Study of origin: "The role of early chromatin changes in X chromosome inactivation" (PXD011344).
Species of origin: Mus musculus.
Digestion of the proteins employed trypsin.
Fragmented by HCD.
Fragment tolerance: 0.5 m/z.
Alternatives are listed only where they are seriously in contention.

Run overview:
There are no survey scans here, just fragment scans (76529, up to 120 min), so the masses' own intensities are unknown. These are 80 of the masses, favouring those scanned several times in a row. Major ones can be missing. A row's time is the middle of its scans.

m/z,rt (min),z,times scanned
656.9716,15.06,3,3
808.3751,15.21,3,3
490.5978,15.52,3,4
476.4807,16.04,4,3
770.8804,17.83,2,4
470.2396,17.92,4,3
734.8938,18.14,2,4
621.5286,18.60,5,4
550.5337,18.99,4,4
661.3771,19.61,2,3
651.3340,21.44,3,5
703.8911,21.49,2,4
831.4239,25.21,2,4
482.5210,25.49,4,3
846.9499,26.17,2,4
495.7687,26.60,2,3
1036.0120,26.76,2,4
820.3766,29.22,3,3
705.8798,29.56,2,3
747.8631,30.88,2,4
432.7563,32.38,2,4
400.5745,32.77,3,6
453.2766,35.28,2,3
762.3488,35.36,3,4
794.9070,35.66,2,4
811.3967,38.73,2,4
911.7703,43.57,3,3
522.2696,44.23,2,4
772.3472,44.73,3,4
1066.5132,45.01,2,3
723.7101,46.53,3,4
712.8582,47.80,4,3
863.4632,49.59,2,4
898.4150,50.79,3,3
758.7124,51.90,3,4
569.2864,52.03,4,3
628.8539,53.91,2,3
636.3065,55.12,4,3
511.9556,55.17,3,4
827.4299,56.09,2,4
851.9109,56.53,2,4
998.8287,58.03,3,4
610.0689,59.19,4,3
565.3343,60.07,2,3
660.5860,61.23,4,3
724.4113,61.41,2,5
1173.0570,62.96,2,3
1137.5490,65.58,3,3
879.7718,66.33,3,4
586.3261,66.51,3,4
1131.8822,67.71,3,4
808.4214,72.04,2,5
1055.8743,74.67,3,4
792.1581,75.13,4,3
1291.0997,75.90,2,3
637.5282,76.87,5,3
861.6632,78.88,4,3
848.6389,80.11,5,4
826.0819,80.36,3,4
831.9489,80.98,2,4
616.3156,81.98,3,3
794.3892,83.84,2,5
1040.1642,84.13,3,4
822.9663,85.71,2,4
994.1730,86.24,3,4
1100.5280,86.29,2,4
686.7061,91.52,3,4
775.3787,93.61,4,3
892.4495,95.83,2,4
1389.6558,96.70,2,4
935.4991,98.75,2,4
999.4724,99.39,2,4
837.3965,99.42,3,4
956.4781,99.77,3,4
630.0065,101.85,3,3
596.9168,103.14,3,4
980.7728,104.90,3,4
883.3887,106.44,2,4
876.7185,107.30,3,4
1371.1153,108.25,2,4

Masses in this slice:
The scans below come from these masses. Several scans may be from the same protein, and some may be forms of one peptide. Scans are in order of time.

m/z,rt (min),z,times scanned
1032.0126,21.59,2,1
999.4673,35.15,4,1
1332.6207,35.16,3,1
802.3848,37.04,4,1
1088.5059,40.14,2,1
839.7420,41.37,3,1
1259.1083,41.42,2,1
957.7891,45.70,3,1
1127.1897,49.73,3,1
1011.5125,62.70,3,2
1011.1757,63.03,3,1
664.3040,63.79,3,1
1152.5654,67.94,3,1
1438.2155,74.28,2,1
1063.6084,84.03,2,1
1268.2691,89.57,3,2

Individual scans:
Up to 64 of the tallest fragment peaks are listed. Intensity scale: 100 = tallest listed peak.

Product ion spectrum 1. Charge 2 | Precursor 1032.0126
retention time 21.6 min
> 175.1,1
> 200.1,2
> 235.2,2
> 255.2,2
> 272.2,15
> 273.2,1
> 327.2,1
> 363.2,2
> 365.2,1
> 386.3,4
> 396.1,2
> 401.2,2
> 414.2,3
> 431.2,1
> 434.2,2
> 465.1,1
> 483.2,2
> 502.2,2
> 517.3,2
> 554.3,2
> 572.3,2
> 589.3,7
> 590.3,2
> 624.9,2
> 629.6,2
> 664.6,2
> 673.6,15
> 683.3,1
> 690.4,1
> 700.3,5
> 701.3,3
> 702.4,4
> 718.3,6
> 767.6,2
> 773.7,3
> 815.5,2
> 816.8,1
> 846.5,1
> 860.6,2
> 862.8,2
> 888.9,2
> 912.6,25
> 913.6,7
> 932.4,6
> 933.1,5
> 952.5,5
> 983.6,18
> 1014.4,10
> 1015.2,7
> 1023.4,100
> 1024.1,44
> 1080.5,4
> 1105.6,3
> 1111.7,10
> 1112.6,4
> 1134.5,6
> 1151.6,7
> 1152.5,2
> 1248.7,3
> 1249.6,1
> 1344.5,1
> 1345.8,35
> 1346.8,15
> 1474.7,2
Fragment assignments:
| m/z | ion |
|---|---|
| 272.2 | y2 +PR |
| 401.2 | y3 +E |
| 702.4 | y6 +LST |
| 912.6 | y8 +PL |
| 983.6 | y9 +A |
| 1111.7 | y10 +Q |
| 1345.8 | y12 +PH |
| 673.6 | y12++ |
| 773.7 | y14++ +AE |
| 888.9 | y17++ +GSS |
| 932.4 | y18++ +S |
| 200.1 | b2 +QA |
| 431.2 | b5 +SGS |
| 718.3 | b8 +SAE |
| 952.5 | b10 +PH |
| 1080.5 | b11 +Q |
| 1151.6 | b12 +A |
| 327.2 | b4-NH3 |
| 414.2 | b5-NH3 |
| 572.3 | b7-NH3 |
| 700.3 | b8-H2O |
| 1134.5 | b12-NH3 |
| 1023.4 | p-H2O++ |
| 913.6 | y8 iso1 |
| 1112.6 | y10 iso1 |
| 1152.5 | b12 iso1 |
| 1346.8 | y12 iso1 |
Possible peptides:
#1 QASGSSAEPHQAPLLSTEPR (99%)

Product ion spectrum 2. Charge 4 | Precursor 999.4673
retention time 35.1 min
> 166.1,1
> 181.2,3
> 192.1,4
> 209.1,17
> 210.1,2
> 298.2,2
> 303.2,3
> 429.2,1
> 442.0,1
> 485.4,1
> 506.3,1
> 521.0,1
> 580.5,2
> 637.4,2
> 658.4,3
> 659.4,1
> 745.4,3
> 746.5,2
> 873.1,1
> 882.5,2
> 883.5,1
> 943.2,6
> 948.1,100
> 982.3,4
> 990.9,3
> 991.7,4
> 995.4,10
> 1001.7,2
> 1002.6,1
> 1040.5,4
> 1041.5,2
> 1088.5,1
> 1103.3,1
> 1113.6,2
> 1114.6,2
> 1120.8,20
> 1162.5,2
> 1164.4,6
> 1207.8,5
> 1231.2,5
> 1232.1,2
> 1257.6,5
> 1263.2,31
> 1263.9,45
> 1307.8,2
Fragment assignments:
| m/z | ion |
|---|---|
| 303.2 | y2 +QR |
| 658.4 | y5 +PEE |
| 745.4 | y6 +S |
| 882.5 | y7 +H |
| 1040.5 | y9 +AS |
| 1263.2 | y34+++ |
| 209.1 | b2 +AH |
| 506.3 | b5 +PAE |
| 637.4 | b6 +M |
| 991.7 | b9 +PKE |
| 948.1 | b26+++ |
| 192.1 | b2-NH3 |
| 181.2 | a2 |
| 995.4 | p-H2O++++ |
| 659.4 | y5 iso1 |
| 746.5 | y6 iso1 |
| 883.5 | y7 iso1 |
| 1041.5 | y9 iso1 |
Possible peptides:
#1 AHPAEMPKEDSTTFANREDSVVAETQLASHSPEEQR (90%)

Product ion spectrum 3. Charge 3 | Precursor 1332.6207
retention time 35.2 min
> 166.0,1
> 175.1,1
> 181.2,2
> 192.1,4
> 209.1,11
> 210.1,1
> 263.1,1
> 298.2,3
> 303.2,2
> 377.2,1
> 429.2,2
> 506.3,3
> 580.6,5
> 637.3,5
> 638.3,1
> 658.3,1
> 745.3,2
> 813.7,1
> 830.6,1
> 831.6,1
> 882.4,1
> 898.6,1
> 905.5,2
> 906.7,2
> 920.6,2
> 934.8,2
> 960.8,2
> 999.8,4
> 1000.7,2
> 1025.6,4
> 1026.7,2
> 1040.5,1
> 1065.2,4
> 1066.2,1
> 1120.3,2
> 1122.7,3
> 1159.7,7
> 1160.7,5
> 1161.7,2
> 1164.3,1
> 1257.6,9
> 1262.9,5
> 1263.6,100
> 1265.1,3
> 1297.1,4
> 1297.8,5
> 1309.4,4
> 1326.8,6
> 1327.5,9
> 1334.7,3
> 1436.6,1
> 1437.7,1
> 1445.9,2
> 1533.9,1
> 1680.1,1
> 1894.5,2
Fragment assignments:
| m/z | ion |
|---|---|
| 1120.3 | y30+++ |
| 209.1 | b2 +AH |
| 506.3 | b5 +PAE |
| 637.3 | b6 +M |
| 192.1 | b2-NH3 |
| 181.2 | a2 |
| 638.3 | b6 iso1 |
Possible peptides:
#1 AHPAEMPKEDSTTFANREDSVVAETQLASHSPEEQR with an M+1 precursor (45%)
#2 AHPAEMPKEDSTTFAN[Deamidated]REDSVVAETQLASHSPEEQR (20%)
#3 AHPAEMPKEDSTTFANREDSVVAETQ[Deamidated]LASHSPEEQR (15%)
#4 AHPAEMPKEDSTTFANR[Deamidated]EDSVVAETQLASHSPEEQR (5%)
#5 anything else (15%)

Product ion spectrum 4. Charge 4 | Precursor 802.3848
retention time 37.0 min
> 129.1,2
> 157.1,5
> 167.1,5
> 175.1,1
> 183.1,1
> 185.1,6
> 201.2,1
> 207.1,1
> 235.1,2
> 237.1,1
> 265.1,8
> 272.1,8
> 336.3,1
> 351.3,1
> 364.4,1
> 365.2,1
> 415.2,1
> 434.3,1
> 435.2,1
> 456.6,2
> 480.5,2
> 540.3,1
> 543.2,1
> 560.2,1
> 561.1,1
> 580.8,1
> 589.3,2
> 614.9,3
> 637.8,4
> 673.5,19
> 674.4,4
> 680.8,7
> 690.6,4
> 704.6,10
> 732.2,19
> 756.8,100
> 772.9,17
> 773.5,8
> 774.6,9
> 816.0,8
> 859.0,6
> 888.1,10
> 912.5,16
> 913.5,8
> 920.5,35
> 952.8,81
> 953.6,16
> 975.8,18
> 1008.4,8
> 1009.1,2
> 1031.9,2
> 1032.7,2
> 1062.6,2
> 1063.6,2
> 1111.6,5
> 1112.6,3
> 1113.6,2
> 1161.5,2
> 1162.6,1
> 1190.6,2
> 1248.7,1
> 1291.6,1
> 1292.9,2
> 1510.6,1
Fragment assignments: none
Possible peptides: unassigned

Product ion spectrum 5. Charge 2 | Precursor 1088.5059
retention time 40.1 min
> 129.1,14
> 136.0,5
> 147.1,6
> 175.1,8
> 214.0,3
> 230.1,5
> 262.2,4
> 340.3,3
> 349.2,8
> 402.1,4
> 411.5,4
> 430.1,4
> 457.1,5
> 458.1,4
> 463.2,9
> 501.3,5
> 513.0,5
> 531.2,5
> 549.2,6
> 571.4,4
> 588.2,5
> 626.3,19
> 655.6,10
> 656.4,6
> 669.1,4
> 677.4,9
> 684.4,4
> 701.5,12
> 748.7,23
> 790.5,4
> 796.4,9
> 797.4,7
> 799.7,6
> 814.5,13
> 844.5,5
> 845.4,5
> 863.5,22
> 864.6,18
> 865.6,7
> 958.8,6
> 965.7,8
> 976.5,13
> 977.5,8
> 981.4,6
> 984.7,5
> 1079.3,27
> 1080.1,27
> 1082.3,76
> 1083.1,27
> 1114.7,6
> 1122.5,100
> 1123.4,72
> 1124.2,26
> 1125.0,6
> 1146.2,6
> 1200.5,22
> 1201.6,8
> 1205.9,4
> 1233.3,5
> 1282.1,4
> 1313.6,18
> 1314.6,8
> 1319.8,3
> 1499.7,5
Fragment assignments:
| m/z | ion |
|---|---|
| 147.1 | y1 +K |
| 262.2 | y2 +D |
| 349.2 | y3 +S |
| 463.2 | y4 +N |
| 626.3 | y5 +Y |
| 796.4 | y7 +GI |
| 1200.5 | y11 |
| 1313.6 | y12 +I |
| 1499.7 | y13 +W |
| 814.5 | y14++ +K |
| 549.2 | b6 |
| 677.4 | b7 +K |
| 863.5 | b8 +W |
| 976.5 | b9 +I |
| 129.1 | y1-H2O |
| 214.0 | b3-H2O |
| 430.1 | b5-H2O |
| 531.2 | b6-H2O |
| 845.4 | b8-H2O |
| 1079.3 | p-H2O++ |
| 136.0 | Y immonium |
| 977.5 | b9 iso1 |
| 1201.6 | y11 iso1 |
| 1314.6 | y12 iso1 |
Possible peptides:
#1 SGSSETKWIDTTSGIYNSDK (99%)

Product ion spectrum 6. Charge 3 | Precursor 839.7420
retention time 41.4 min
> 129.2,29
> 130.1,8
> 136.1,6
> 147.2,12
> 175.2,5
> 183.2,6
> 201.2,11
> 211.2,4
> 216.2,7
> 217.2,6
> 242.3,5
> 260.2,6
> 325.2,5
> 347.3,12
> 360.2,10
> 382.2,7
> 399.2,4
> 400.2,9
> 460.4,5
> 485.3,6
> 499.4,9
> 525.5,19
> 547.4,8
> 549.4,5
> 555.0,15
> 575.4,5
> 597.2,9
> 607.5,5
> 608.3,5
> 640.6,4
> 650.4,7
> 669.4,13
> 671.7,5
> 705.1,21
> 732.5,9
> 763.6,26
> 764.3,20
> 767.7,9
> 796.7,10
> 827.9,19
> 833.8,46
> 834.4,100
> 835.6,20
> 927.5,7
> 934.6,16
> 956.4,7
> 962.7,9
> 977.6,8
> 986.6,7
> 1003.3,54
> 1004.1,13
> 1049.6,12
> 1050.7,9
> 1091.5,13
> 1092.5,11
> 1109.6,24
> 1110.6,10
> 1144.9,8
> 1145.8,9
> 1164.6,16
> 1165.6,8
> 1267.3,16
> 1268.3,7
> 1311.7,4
Fragment assignments:
| m/z | ion |
|---|---|
| 147.2 | y1 +K |
| 260.2 | y2 +L |
| 347.3 | y3 +S |
| 460.4 | y4 +I |
| 547.4 | y5 +S |
| 763.6 | y7 +SE |
| 834.4 | y8 +A |
| 962.7 | y9 +K |
| 1049.6 | y10 +S |
| 525.5 | y10++ |
| 1164.6 | y11 +D |
| 1311.7 | y12 +F |
| 705.1 | y13++ +P |
| 934.6 | y17++ |
| 1003.3 | y18++ +H |
| 400.2 | b4 |
| 650.4 | b6 +IH |
| 1109.6 | b10 |
| 129.2 | y1-H2O |
| 242.3 | y2-H2O |
| 211.2 | b2-H2O |
| 325.2 | b3-H2O |
| 1091.5 | b10-H2O |
| 201.2 | a2 |
| 485.3 | a5 |
| 796.7 | y22+++ or y15-H2O++ |
| 833.8 | p-H2O+++ |
| 835.6 | y8 iso1 |
| 1050.7 | y10 iso1 |
| 1110.6 | b10 iso1 |
| 1165.6 | y11 iso1 |
Possible peptides:
#1 EVNGIHEESNPFDSKASESISLK (99%)

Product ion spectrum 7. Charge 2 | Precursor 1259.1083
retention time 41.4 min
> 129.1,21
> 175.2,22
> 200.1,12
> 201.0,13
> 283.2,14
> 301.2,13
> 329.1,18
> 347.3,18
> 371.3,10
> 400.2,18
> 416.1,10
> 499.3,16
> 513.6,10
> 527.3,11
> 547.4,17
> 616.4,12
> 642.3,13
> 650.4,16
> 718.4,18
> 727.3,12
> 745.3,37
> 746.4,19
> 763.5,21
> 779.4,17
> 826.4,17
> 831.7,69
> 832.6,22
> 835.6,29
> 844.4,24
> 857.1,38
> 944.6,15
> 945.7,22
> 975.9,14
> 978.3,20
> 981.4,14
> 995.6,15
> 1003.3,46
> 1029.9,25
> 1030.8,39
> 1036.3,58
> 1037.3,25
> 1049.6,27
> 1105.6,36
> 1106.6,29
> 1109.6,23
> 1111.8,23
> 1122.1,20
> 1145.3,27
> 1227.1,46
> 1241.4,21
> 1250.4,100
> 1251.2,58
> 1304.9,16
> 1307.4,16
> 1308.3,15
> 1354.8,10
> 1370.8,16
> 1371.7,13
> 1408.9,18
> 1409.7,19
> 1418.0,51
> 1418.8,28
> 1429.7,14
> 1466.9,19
The same neutral mass as scan 6, in a different charge state and at about the same time. The peaks in common include that scan's b4, b6, b10, y3, y5, y7, y10 and y18++.
Fragment assignments:
| m/z | ion |
|---|---|
| 347.3 | y3 +SLK |
| 547.4 | y5 +SI |
| 763.5 | y7 +SE |
| 1049.6 | y10 +SKA |
| 1408.9 | y13 +PFD |
| 1003.3 | y18++ |
| 1145.3 | y21++ +NGI |
| 400.2 | b4 |
| 650.4 | b6 +IH |
| 779.4 | b7 +E |
| 995.6 | b9 +ES |
| 1109.6 | b10 +N |
| 129.1 | y1-H2O |
| 329.1 | y3-H2O |
| 745.3 | y7-H2O |
| 944.6 | y9-H2O |
| 978.3 | b9-NH3 |
| 201.0 | a2 |
| 1250.4 | p-H2O++ |
| 746.4 | y7-H2O iso1 |
| 1409.7 | y13 iso1 |
Possible peptides:
#1 EVNGIHEESNPFDSKASESISLK (99%)

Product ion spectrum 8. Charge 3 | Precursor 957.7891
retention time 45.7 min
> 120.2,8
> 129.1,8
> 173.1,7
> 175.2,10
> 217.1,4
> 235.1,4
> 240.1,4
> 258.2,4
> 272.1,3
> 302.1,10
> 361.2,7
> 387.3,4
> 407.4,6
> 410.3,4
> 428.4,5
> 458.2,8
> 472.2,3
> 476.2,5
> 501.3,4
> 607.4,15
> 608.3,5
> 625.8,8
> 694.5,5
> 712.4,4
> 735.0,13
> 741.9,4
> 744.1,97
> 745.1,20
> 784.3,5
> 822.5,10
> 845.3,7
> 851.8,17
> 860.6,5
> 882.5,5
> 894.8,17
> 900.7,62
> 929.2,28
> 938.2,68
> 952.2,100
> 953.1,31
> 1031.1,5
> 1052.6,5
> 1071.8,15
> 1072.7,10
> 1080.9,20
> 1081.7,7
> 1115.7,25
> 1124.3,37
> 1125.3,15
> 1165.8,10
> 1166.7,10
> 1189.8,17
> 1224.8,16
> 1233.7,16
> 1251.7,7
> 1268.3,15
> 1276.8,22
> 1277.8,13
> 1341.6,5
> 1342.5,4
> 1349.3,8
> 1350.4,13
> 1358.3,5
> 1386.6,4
Fragment assignments:
| m/z | ion |
|---|---|
| 175.2 | y1 +R |
| 361.2 | y3 +VS |
| 744.1 | y14++ |
| 938.2 | y18++ |
| 625.8 | y18+++ |
| 1080.9 | y21++ +GLD |
| 1124.3 | y22++ +S |
| 1189.8 | y23++ +M |
| 822.5 | y24+++ +S |
| 1276.8 | y25++ +S |
| 851.8 | y25+++ |
| 1350.4 | y26++ +F |
| 900.7 | y26+++ |
| 173.1 | b2 +AT |
| 407.4 | b4 +FS |
| 712.4 | b7 +SMS |
| 882.5 | b9 +GL |
| 1349.3 | b27++ |
| 735.0 | y14-H2O++ |
| 929.2 | y18-H2O++ |
| 302.1 | b3-H2O |
| 476.2 | b5-H2O |
| 607.4 | y11++ or b6-H2O |
| 894.8 | y17++ or y26-H2O+++ |
| 1071.8 | y21-H2O++ or y21-NH3++ |
| 952.2 | p-H2O+++ |
| 120.2 | F immonium |
Possible peptides:
#1 ATFSSMSGLDSVSDSGEGRGSPLREVSR (99%)

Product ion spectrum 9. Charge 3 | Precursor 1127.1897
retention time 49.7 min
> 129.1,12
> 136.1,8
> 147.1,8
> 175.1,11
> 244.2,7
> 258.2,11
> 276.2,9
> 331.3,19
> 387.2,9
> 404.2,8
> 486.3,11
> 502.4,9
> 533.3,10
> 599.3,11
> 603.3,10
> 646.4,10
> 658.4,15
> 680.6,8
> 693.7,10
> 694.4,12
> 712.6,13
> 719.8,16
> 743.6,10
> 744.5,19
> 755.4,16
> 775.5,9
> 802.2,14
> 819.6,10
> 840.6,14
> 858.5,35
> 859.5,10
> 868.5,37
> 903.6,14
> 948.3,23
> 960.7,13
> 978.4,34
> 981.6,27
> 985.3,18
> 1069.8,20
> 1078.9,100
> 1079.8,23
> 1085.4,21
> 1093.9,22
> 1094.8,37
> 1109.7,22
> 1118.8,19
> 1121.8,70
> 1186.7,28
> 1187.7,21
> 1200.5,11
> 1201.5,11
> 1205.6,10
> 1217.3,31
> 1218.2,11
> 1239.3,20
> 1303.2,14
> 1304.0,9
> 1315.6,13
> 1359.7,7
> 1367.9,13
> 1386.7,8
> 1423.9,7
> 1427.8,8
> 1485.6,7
Fragment assignments:
| m/z | ion |
|---|---|
| 147.1 | y1 +K |
| 276.2 | y2 +E |
| 404.2 | y3 +Q |
| 533.3 | y4 +E |
| 646.4 | y5 +L |
| 775.5 | y6 +E |
| 903.6 | y7 +Q |
| 1359.7 | y11 |
| 680.6 | y11++ |
| 744.5 | y12++ +Q |
| 802.2 | y13++ +D |
| 948.3 | y15++ +YE |
| 129.1 | b2 +AG |
| 258.2 | b3 +E |
| 387.2 | b4 +E |
| 502.4 | b5 +D |
| 1200.5 | b11 |
| 1315.6 | b12 +D |
| 1386.7 | b13 +A |
| 1485.6 | b14 +V |
| 743.6 | b14++ |
| 1118.8 | b20++ |
| 1239.3 | b22++ +KL |
| 1303.2 | b23++ +Q |
| 1367.9 | b24++ +E |
| 1078.9 | b28+++ |
| 1109.7 | b20-H2O++ |
| 658.4 | b6 or b12++ |
| 136.1 | Y immonium |
Possible peptides:
#1 AGEEDRGQLEDDAVYEDQSQKLQELEQEK (99%)

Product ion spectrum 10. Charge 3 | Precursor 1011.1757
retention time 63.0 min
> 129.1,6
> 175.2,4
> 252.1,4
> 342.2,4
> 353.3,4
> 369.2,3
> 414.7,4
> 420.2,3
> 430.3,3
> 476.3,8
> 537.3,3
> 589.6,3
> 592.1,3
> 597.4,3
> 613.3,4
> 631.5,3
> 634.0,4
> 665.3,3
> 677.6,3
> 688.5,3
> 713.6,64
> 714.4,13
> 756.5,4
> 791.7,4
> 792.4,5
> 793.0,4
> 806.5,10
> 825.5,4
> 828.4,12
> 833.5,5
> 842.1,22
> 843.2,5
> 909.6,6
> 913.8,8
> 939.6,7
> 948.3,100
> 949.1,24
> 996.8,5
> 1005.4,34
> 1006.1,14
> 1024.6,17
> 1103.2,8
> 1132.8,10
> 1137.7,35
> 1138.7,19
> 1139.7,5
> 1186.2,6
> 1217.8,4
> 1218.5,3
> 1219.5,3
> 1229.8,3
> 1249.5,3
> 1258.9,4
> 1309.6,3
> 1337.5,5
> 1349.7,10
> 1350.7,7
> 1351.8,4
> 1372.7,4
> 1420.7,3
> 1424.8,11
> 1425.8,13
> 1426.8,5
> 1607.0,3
Fragment assignments:
| m/z | ion |
|---|---|
| 175.2 | y1 +R |
| 430.3 | y4 +APS |
| 828.4 | y8 |
| 1024.6 | y10 +PV |
| 1137.7 | y11 +L |
| 1349.7 | y13 +PD |
| 1607.0 | y16 +SVA |
| 476.3 | b7++ |
| 1425.8 | b12 |
| 713.6 | b12++ |
| 806.5 | b14++ +SV |
| 842.1 | b15++ +A |
| 948.3 | b17++ +PD |
| 1337.5 | b25++ |
| 342.2 | y3-NH3 |
| 613.3 | y6-NH3 |
| 129.1 | a1 |
| 1005.4 | p-H2O+++ |
| 1138.7 | y11 iso1 |
| 1350.7 | y13 iso1 |
| 1426.8 | b12 iso1 |
Possible peptides:
#1 RRSQFFEQGSSDSVAPDLPVPTLSAPSR (90%)

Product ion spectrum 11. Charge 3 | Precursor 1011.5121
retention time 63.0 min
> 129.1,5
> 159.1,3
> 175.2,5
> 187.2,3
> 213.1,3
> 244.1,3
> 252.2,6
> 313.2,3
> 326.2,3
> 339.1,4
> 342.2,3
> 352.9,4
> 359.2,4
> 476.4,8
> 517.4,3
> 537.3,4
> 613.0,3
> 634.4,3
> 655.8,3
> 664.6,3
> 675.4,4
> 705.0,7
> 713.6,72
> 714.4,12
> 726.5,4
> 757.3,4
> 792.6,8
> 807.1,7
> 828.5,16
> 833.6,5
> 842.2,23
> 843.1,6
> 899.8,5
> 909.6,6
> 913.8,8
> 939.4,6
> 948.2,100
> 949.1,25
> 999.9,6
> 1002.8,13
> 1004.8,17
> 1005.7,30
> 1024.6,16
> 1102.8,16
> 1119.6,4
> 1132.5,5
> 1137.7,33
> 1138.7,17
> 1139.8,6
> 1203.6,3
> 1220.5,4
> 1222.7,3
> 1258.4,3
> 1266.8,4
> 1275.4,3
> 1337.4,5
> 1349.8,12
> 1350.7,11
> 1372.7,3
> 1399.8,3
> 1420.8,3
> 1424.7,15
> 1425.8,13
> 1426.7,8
Fragment assignments:
| m/z | ion |
|---|---|
| 175.2 | y1 +R |
| 359.2 | y3 +PS |
| 517.4 | y5 +SA |
| 828.5 | y8 +PTL |
| 1024.6 | y10 +PV |
| 1137.7 | y11 +L |
| 1349.8 | y13 +PD |
| 1420.8 | y14 +A |
| 313.2 | b2 +RR |
| 476.4 | b7++ |
| 713.6 | b12++ |
| 842.2 | b15++ +SVA |
| 948.2 | b17++ +PD |
| 1004.8 | b18++ +L |
| 1102.8 | b20++ +PV |
| 1258.4 | b23++ +PTL |
| 1337.4 | b25++ +SA |
| 244.1 | y2-H2O |
| 342.2 | y3-NH3 |
| 909.6 | y9-H2O |
| 1119.6 | b9-NH3 |
| 129.1 | a1 |
| 1138.7 | y11 iso1 |
| 1350.7 | y13 iso1 |
Possible peptides:
#1 RRSQFFEQGSSDSVAPDLPVPTLSAPSR with an M+1 precursor (25%)
#2 RRSQ[Deamidated]FFEQGSSDSVAPDLPVPTLSAPSR (20%)
#3 RRSQFFEQ[Deamidated]GSSDSVAPDLPVPTLSAPSR (10%)
#4 anything else (45%)

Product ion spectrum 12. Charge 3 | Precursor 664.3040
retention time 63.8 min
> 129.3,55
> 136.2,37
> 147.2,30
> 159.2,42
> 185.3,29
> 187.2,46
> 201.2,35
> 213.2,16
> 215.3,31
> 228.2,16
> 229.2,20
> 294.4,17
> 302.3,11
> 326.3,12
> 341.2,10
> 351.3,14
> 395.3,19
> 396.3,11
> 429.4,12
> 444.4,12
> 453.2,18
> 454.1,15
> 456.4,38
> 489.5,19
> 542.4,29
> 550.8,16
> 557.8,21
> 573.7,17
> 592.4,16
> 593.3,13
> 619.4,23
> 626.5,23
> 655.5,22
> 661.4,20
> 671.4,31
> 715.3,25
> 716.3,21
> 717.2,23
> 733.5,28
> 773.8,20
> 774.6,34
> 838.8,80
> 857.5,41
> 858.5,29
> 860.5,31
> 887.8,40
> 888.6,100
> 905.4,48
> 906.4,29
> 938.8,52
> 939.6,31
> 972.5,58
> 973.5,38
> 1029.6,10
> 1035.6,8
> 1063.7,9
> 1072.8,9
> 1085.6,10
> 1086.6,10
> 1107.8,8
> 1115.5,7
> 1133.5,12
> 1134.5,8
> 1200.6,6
Fragment assignments:
| m/z | ion |
|---|---|
| 147.2 | y1 +K |
| 294.4 | y2 +F |
| 395.3 | y3 +T |
| 542.4 | y4 +F |
| 671.4 | y5 +E |
| 857.5 | y6 +W |
| 429.4 | y6++ |
| 972.5 | y7 +D |
| 1085.6 | y8 +I |
| 1200.6 | y9 +D |
| 905.4 | b9 |
| 1133.5 | b11 +ID |
| 444.4 | b9-H2O++ |
| 1115.5 | b11-H2O |
| 129.3 | a2 or y1-H2O |
| 453.2 | b9++ or b5-H2O |
| 159.2 | W immonium |
| 858.5 | y6 iso1 |
| 906.4 | b9 iso1 |
| 973.5 | y7 iso1 |
| 1134.5 | b11 iso1 |
Possible peptides:
#1 VGKEGCESDIDWEFTFK with an M+1 precursor (99%)

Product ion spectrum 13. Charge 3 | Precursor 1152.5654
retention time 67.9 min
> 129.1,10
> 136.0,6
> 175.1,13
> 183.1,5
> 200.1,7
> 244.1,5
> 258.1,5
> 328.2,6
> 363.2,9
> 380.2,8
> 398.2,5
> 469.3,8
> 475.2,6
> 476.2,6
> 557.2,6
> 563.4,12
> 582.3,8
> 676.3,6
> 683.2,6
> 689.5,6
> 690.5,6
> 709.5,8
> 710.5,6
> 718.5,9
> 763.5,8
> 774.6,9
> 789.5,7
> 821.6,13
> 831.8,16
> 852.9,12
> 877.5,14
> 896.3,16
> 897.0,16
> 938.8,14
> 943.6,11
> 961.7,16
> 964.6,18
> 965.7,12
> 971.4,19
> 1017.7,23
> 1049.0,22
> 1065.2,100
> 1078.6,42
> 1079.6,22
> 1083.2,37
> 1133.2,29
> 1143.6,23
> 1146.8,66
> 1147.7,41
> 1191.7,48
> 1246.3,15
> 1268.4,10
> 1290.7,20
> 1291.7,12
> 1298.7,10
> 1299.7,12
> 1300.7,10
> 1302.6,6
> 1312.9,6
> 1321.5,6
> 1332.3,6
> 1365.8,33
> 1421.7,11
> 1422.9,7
Fragment assignments:
| m/z | ion |
|---|---|
| 175.1 | y1 +R |
| 363.2 | y3 +TS |
| 476.2 | y4 +L |
| 563.4 | y5 +S |
| 763.5 | y7 +SI |
| 877.5 | y8 +N |
| 964.6 | y9 +S |
| 1078.6 | y10 +N |
| 1191.7 | y11 +L |
| 1290.7 | y12 +V |
| 1421.7 | y13 +M |
| 200.1 | b2 +AQ |
| 328.2 | b3 +Q |
| 1143.6 | b10 |
| 774.6 | b13++ +KYL |
| 1017.7 | b17++ |
| 1083.2 | b18++ +M |
| 1246.3 | b21++ +VLN |
| 1065.2 | b28+++ |
| 244.1 | y2-H2O |
| 1312.9 | y23-H2O++ |
| 183.1 | b2-NH3 |
| 136.0 | Y immonium |
| 965.7 | y9 iso1 |
| 1079.6 | y10 iso1 |
| 1291.7 | y12 iso1 |
| 1422.9 | y13 iso1 |
Possible peptides:
#1 AQQEAERENSKYLDEELMVLNSNSISLTSR with an M+1 precursor (90%)

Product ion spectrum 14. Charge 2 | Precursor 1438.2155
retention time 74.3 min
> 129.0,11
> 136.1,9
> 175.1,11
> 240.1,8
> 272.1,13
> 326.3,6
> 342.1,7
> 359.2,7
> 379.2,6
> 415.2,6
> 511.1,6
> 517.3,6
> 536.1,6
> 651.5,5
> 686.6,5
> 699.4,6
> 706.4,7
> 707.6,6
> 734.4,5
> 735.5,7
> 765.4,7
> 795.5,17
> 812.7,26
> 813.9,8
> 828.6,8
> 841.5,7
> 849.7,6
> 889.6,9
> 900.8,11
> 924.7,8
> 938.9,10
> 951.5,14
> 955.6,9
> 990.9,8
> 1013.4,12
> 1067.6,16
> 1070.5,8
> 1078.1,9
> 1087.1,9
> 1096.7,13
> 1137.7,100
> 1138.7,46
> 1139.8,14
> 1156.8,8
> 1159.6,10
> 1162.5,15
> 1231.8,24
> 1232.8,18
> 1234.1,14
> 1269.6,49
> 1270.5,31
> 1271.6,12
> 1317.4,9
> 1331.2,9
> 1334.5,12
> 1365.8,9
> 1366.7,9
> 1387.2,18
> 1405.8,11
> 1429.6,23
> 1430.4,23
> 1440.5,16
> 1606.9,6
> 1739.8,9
Against scan 10, the neutral mass is about 156.09 Da lighter. Recurring here: that scan's y1, y8, y11 and y16. Moved by the same mass: that scan's b12 to 1269.6 (b11 here).
Fragment assignments:
| m/z | ion |
|---|---|
| 175.1 | y1 +R |
| 359.2 | y3 +PS |
| 517.3 | y5 +SA |
| 828.6 | y8 +PTL |
| 1137.7 | y11 +LPV |
| 1606.9 | y16 |
| 795.5 | b6 |
| 1067.6 | b9 +QGS |
| 1269.6 | b11 +SD |
| 812.7 | b15++ |
| 342.1 | y3-NH3 |
| 1096.7 | y22-H2O++ |
| 1429.6 | p-H2O++ |
| 1138.7 | y11 iso1 |
| 1270.5 | b11 iso1 |
Possible peptides:
#1 RSQFFEQGSSDSVAPDLPVPTLSAPSR (90%)

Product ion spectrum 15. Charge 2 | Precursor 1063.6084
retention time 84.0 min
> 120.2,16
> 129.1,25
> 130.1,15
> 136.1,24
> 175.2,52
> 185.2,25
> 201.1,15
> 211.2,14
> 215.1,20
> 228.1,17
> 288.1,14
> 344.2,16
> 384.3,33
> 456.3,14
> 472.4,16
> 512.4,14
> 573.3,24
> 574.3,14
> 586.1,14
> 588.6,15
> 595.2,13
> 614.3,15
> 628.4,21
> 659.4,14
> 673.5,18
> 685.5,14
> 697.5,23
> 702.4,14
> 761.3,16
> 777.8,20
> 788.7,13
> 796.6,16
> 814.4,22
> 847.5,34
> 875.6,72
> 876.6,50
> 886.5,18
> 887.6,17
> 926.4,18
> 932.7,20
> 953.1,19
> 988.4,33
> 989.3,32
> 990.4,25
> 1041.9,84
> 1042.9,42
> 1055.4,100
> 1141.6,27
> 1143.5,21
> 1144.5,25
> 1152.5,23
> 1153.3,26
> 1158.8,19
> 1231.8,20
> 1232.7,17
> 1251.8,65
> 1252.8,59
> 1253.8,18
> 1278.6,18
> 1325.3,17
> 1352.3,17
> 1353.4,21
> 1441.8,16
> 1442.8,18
Fragment assignments:
| m/z | ion |
|---|---|
| 175.2 | y1 +R |
| 288.1 | y2 +L |
| 875.6 | y7 |
| 1231.8 | y11 |
| 1441.8 | y13 +PI |
| 228.1 | b2 +IN |
| 384.3 | b3 +R |
| 685.5 | b6 +LST |
| 512.4 | b10++ |
| 1251.8 | b12 +LD |
| 211.2 | b2-NH3 |
| 120.2 | F immonium |
| 876.6 | y7 iso1 |
| 1232.7 | y11 iso1 |
| 1252.8 | b12 iso1 |
| 1442.8 | y13 iso1 |
Possible peptides:
#1 INRLSTPIAGLDNINVFLR (99%)

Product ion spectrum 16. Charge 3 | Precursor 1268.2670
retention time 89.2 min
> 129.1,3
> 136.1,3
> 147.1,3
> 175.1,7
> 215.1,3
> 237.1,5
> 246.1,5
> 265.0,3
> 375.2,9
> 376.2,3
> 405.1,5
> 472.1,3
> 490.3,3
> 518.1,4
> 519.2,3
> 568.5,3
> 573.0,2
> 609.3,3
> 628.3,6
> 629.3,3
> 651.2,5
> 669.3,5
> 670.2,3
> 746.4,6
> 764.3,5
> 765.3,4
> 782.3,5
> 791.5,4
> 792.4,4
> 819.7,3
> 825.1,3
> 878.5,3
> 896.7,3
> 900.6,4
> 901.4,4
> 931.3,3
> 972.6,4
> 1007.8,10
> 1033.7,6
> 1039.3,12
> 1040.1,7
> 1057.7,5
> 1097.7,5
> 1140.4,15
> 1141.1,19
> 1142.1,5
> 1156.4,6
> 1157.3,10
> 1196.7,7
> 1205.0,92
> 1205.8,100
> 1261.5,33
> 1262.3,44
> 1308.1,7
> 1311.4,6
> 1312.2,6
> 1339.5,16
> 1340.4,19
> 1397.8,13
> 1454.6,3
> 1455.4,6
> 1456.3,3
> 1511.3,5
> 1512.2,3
Fragment assignments:
| m/z | ion |
|---|---|
| 175.1 | y1 +R |
| 246.1 | y2 +A |
| 375.2 | y3 +E |
| 490.3 | y4 +D |
| 1057.7 | y18++ |
| 1205.0 | y21++ +PPT |
| 1261.5 | y22++ +L |
| 1311.4 | y23++ +V |
| 1339.5 | y24++ +G |
| 1454.6 | y26++ +DD |
| 1511.3 | y27++ +L |
| 265.0 | b2 +TY |
| 669.3 | b6 |
| 782.3 | b7 +I |
| 472.1 | y4-H2O |
| 651.2 | b6-H2O |
| 764.3 | b7-H2O |
| 237.1 | a2 |
| 1007.8 | y17++ or y27+++ |
| 136.1 | Y immonium |
| 376.2 | y3 iso1 |
Possible peptides:
#1 TYSSDDILDDGVLPPTVTLSETSYQ[Deamidated]SERLEDEAR (40%)
#2 TYSSDDILDDGVLPPTVTLSETSYQSERLEDEAR with an M+1 precursor (35%)
#3 anything else (25%)

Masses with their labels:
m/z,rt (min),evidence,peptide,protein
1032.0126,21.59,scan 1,QASGSSAEPHQAPLLSTEPR,Lmo7
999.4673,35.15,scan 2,AHPAEMPKEDSTTFANREDSVVAETQLASHSPEEQR,Lmo7
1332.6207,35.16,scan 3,AHPAEMPKEDSTTFANREDSVVAETQLASHSPEEQR with an M+1 precursor (only a guess),"Lmo7, if the peptide is right"
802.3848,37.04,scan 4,unlabelled,-
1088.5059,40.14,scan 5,SGSSETKWIDTTSGIYNSDK,Lmo7
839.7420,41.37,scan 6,EVNGIHEESNPFDSKASESISLK,Lmo7
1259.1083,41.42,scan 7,EVNGIHEESNPFDSKASESISLK,Lmo7
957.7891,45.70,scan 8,ATFSSMSGLDSVSDSGEGRGSPLREVSR,Lmo7
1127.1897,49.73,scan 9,AGEEDRGQLEDDAVYEDQSQKLQELEQEK,Lmo7
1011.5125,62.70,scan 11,RRSQFFEQGSSDSVAPDLPVPTLSAPSR with an M+1 precursor (only a guess),"Lmo7, if the peptide is right"
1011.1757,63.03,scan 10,RRSQFFEQGSSDSVAPDLPVPTLSAPSR,Lmo7
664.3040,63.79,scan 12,VGKEGCESDIDWEFTFK with an M+1 precursor,Lmo7
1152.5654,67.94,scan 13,AQQEAERENSKYLDEELMVLNSNSISLTSR with an M+1 precursor,Lmo7
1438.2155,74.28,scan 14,RSQFFEQGSSDSVAPDLPVPTLSAPSR,Lmo7
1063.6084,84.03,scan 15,INRLSTPIAGLDNINVFLR,Lmo7
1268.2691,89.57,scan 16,TYSSDDILDDGVLPPTVTLSETSYQ[Deamidated]SERLEDEAR (only a guess),"Lmo7, if the peptide is right"

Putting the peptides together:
- Scans 1, 2, 5, 6, 7, 8, 9, 10, 12, 13, 14 and 15: 11 peptides of LIM domain only 7 (Lmo7, E9PYF4). These scans cover residues 60-78, 217-233, 783-818, 829-848, 1000-1027, 1121-1140, 1163-1185, 1189-1216, 1257-1286 and 1311-1339 of its 1699 residues. Scans 3, 11 and 16 may belong here too.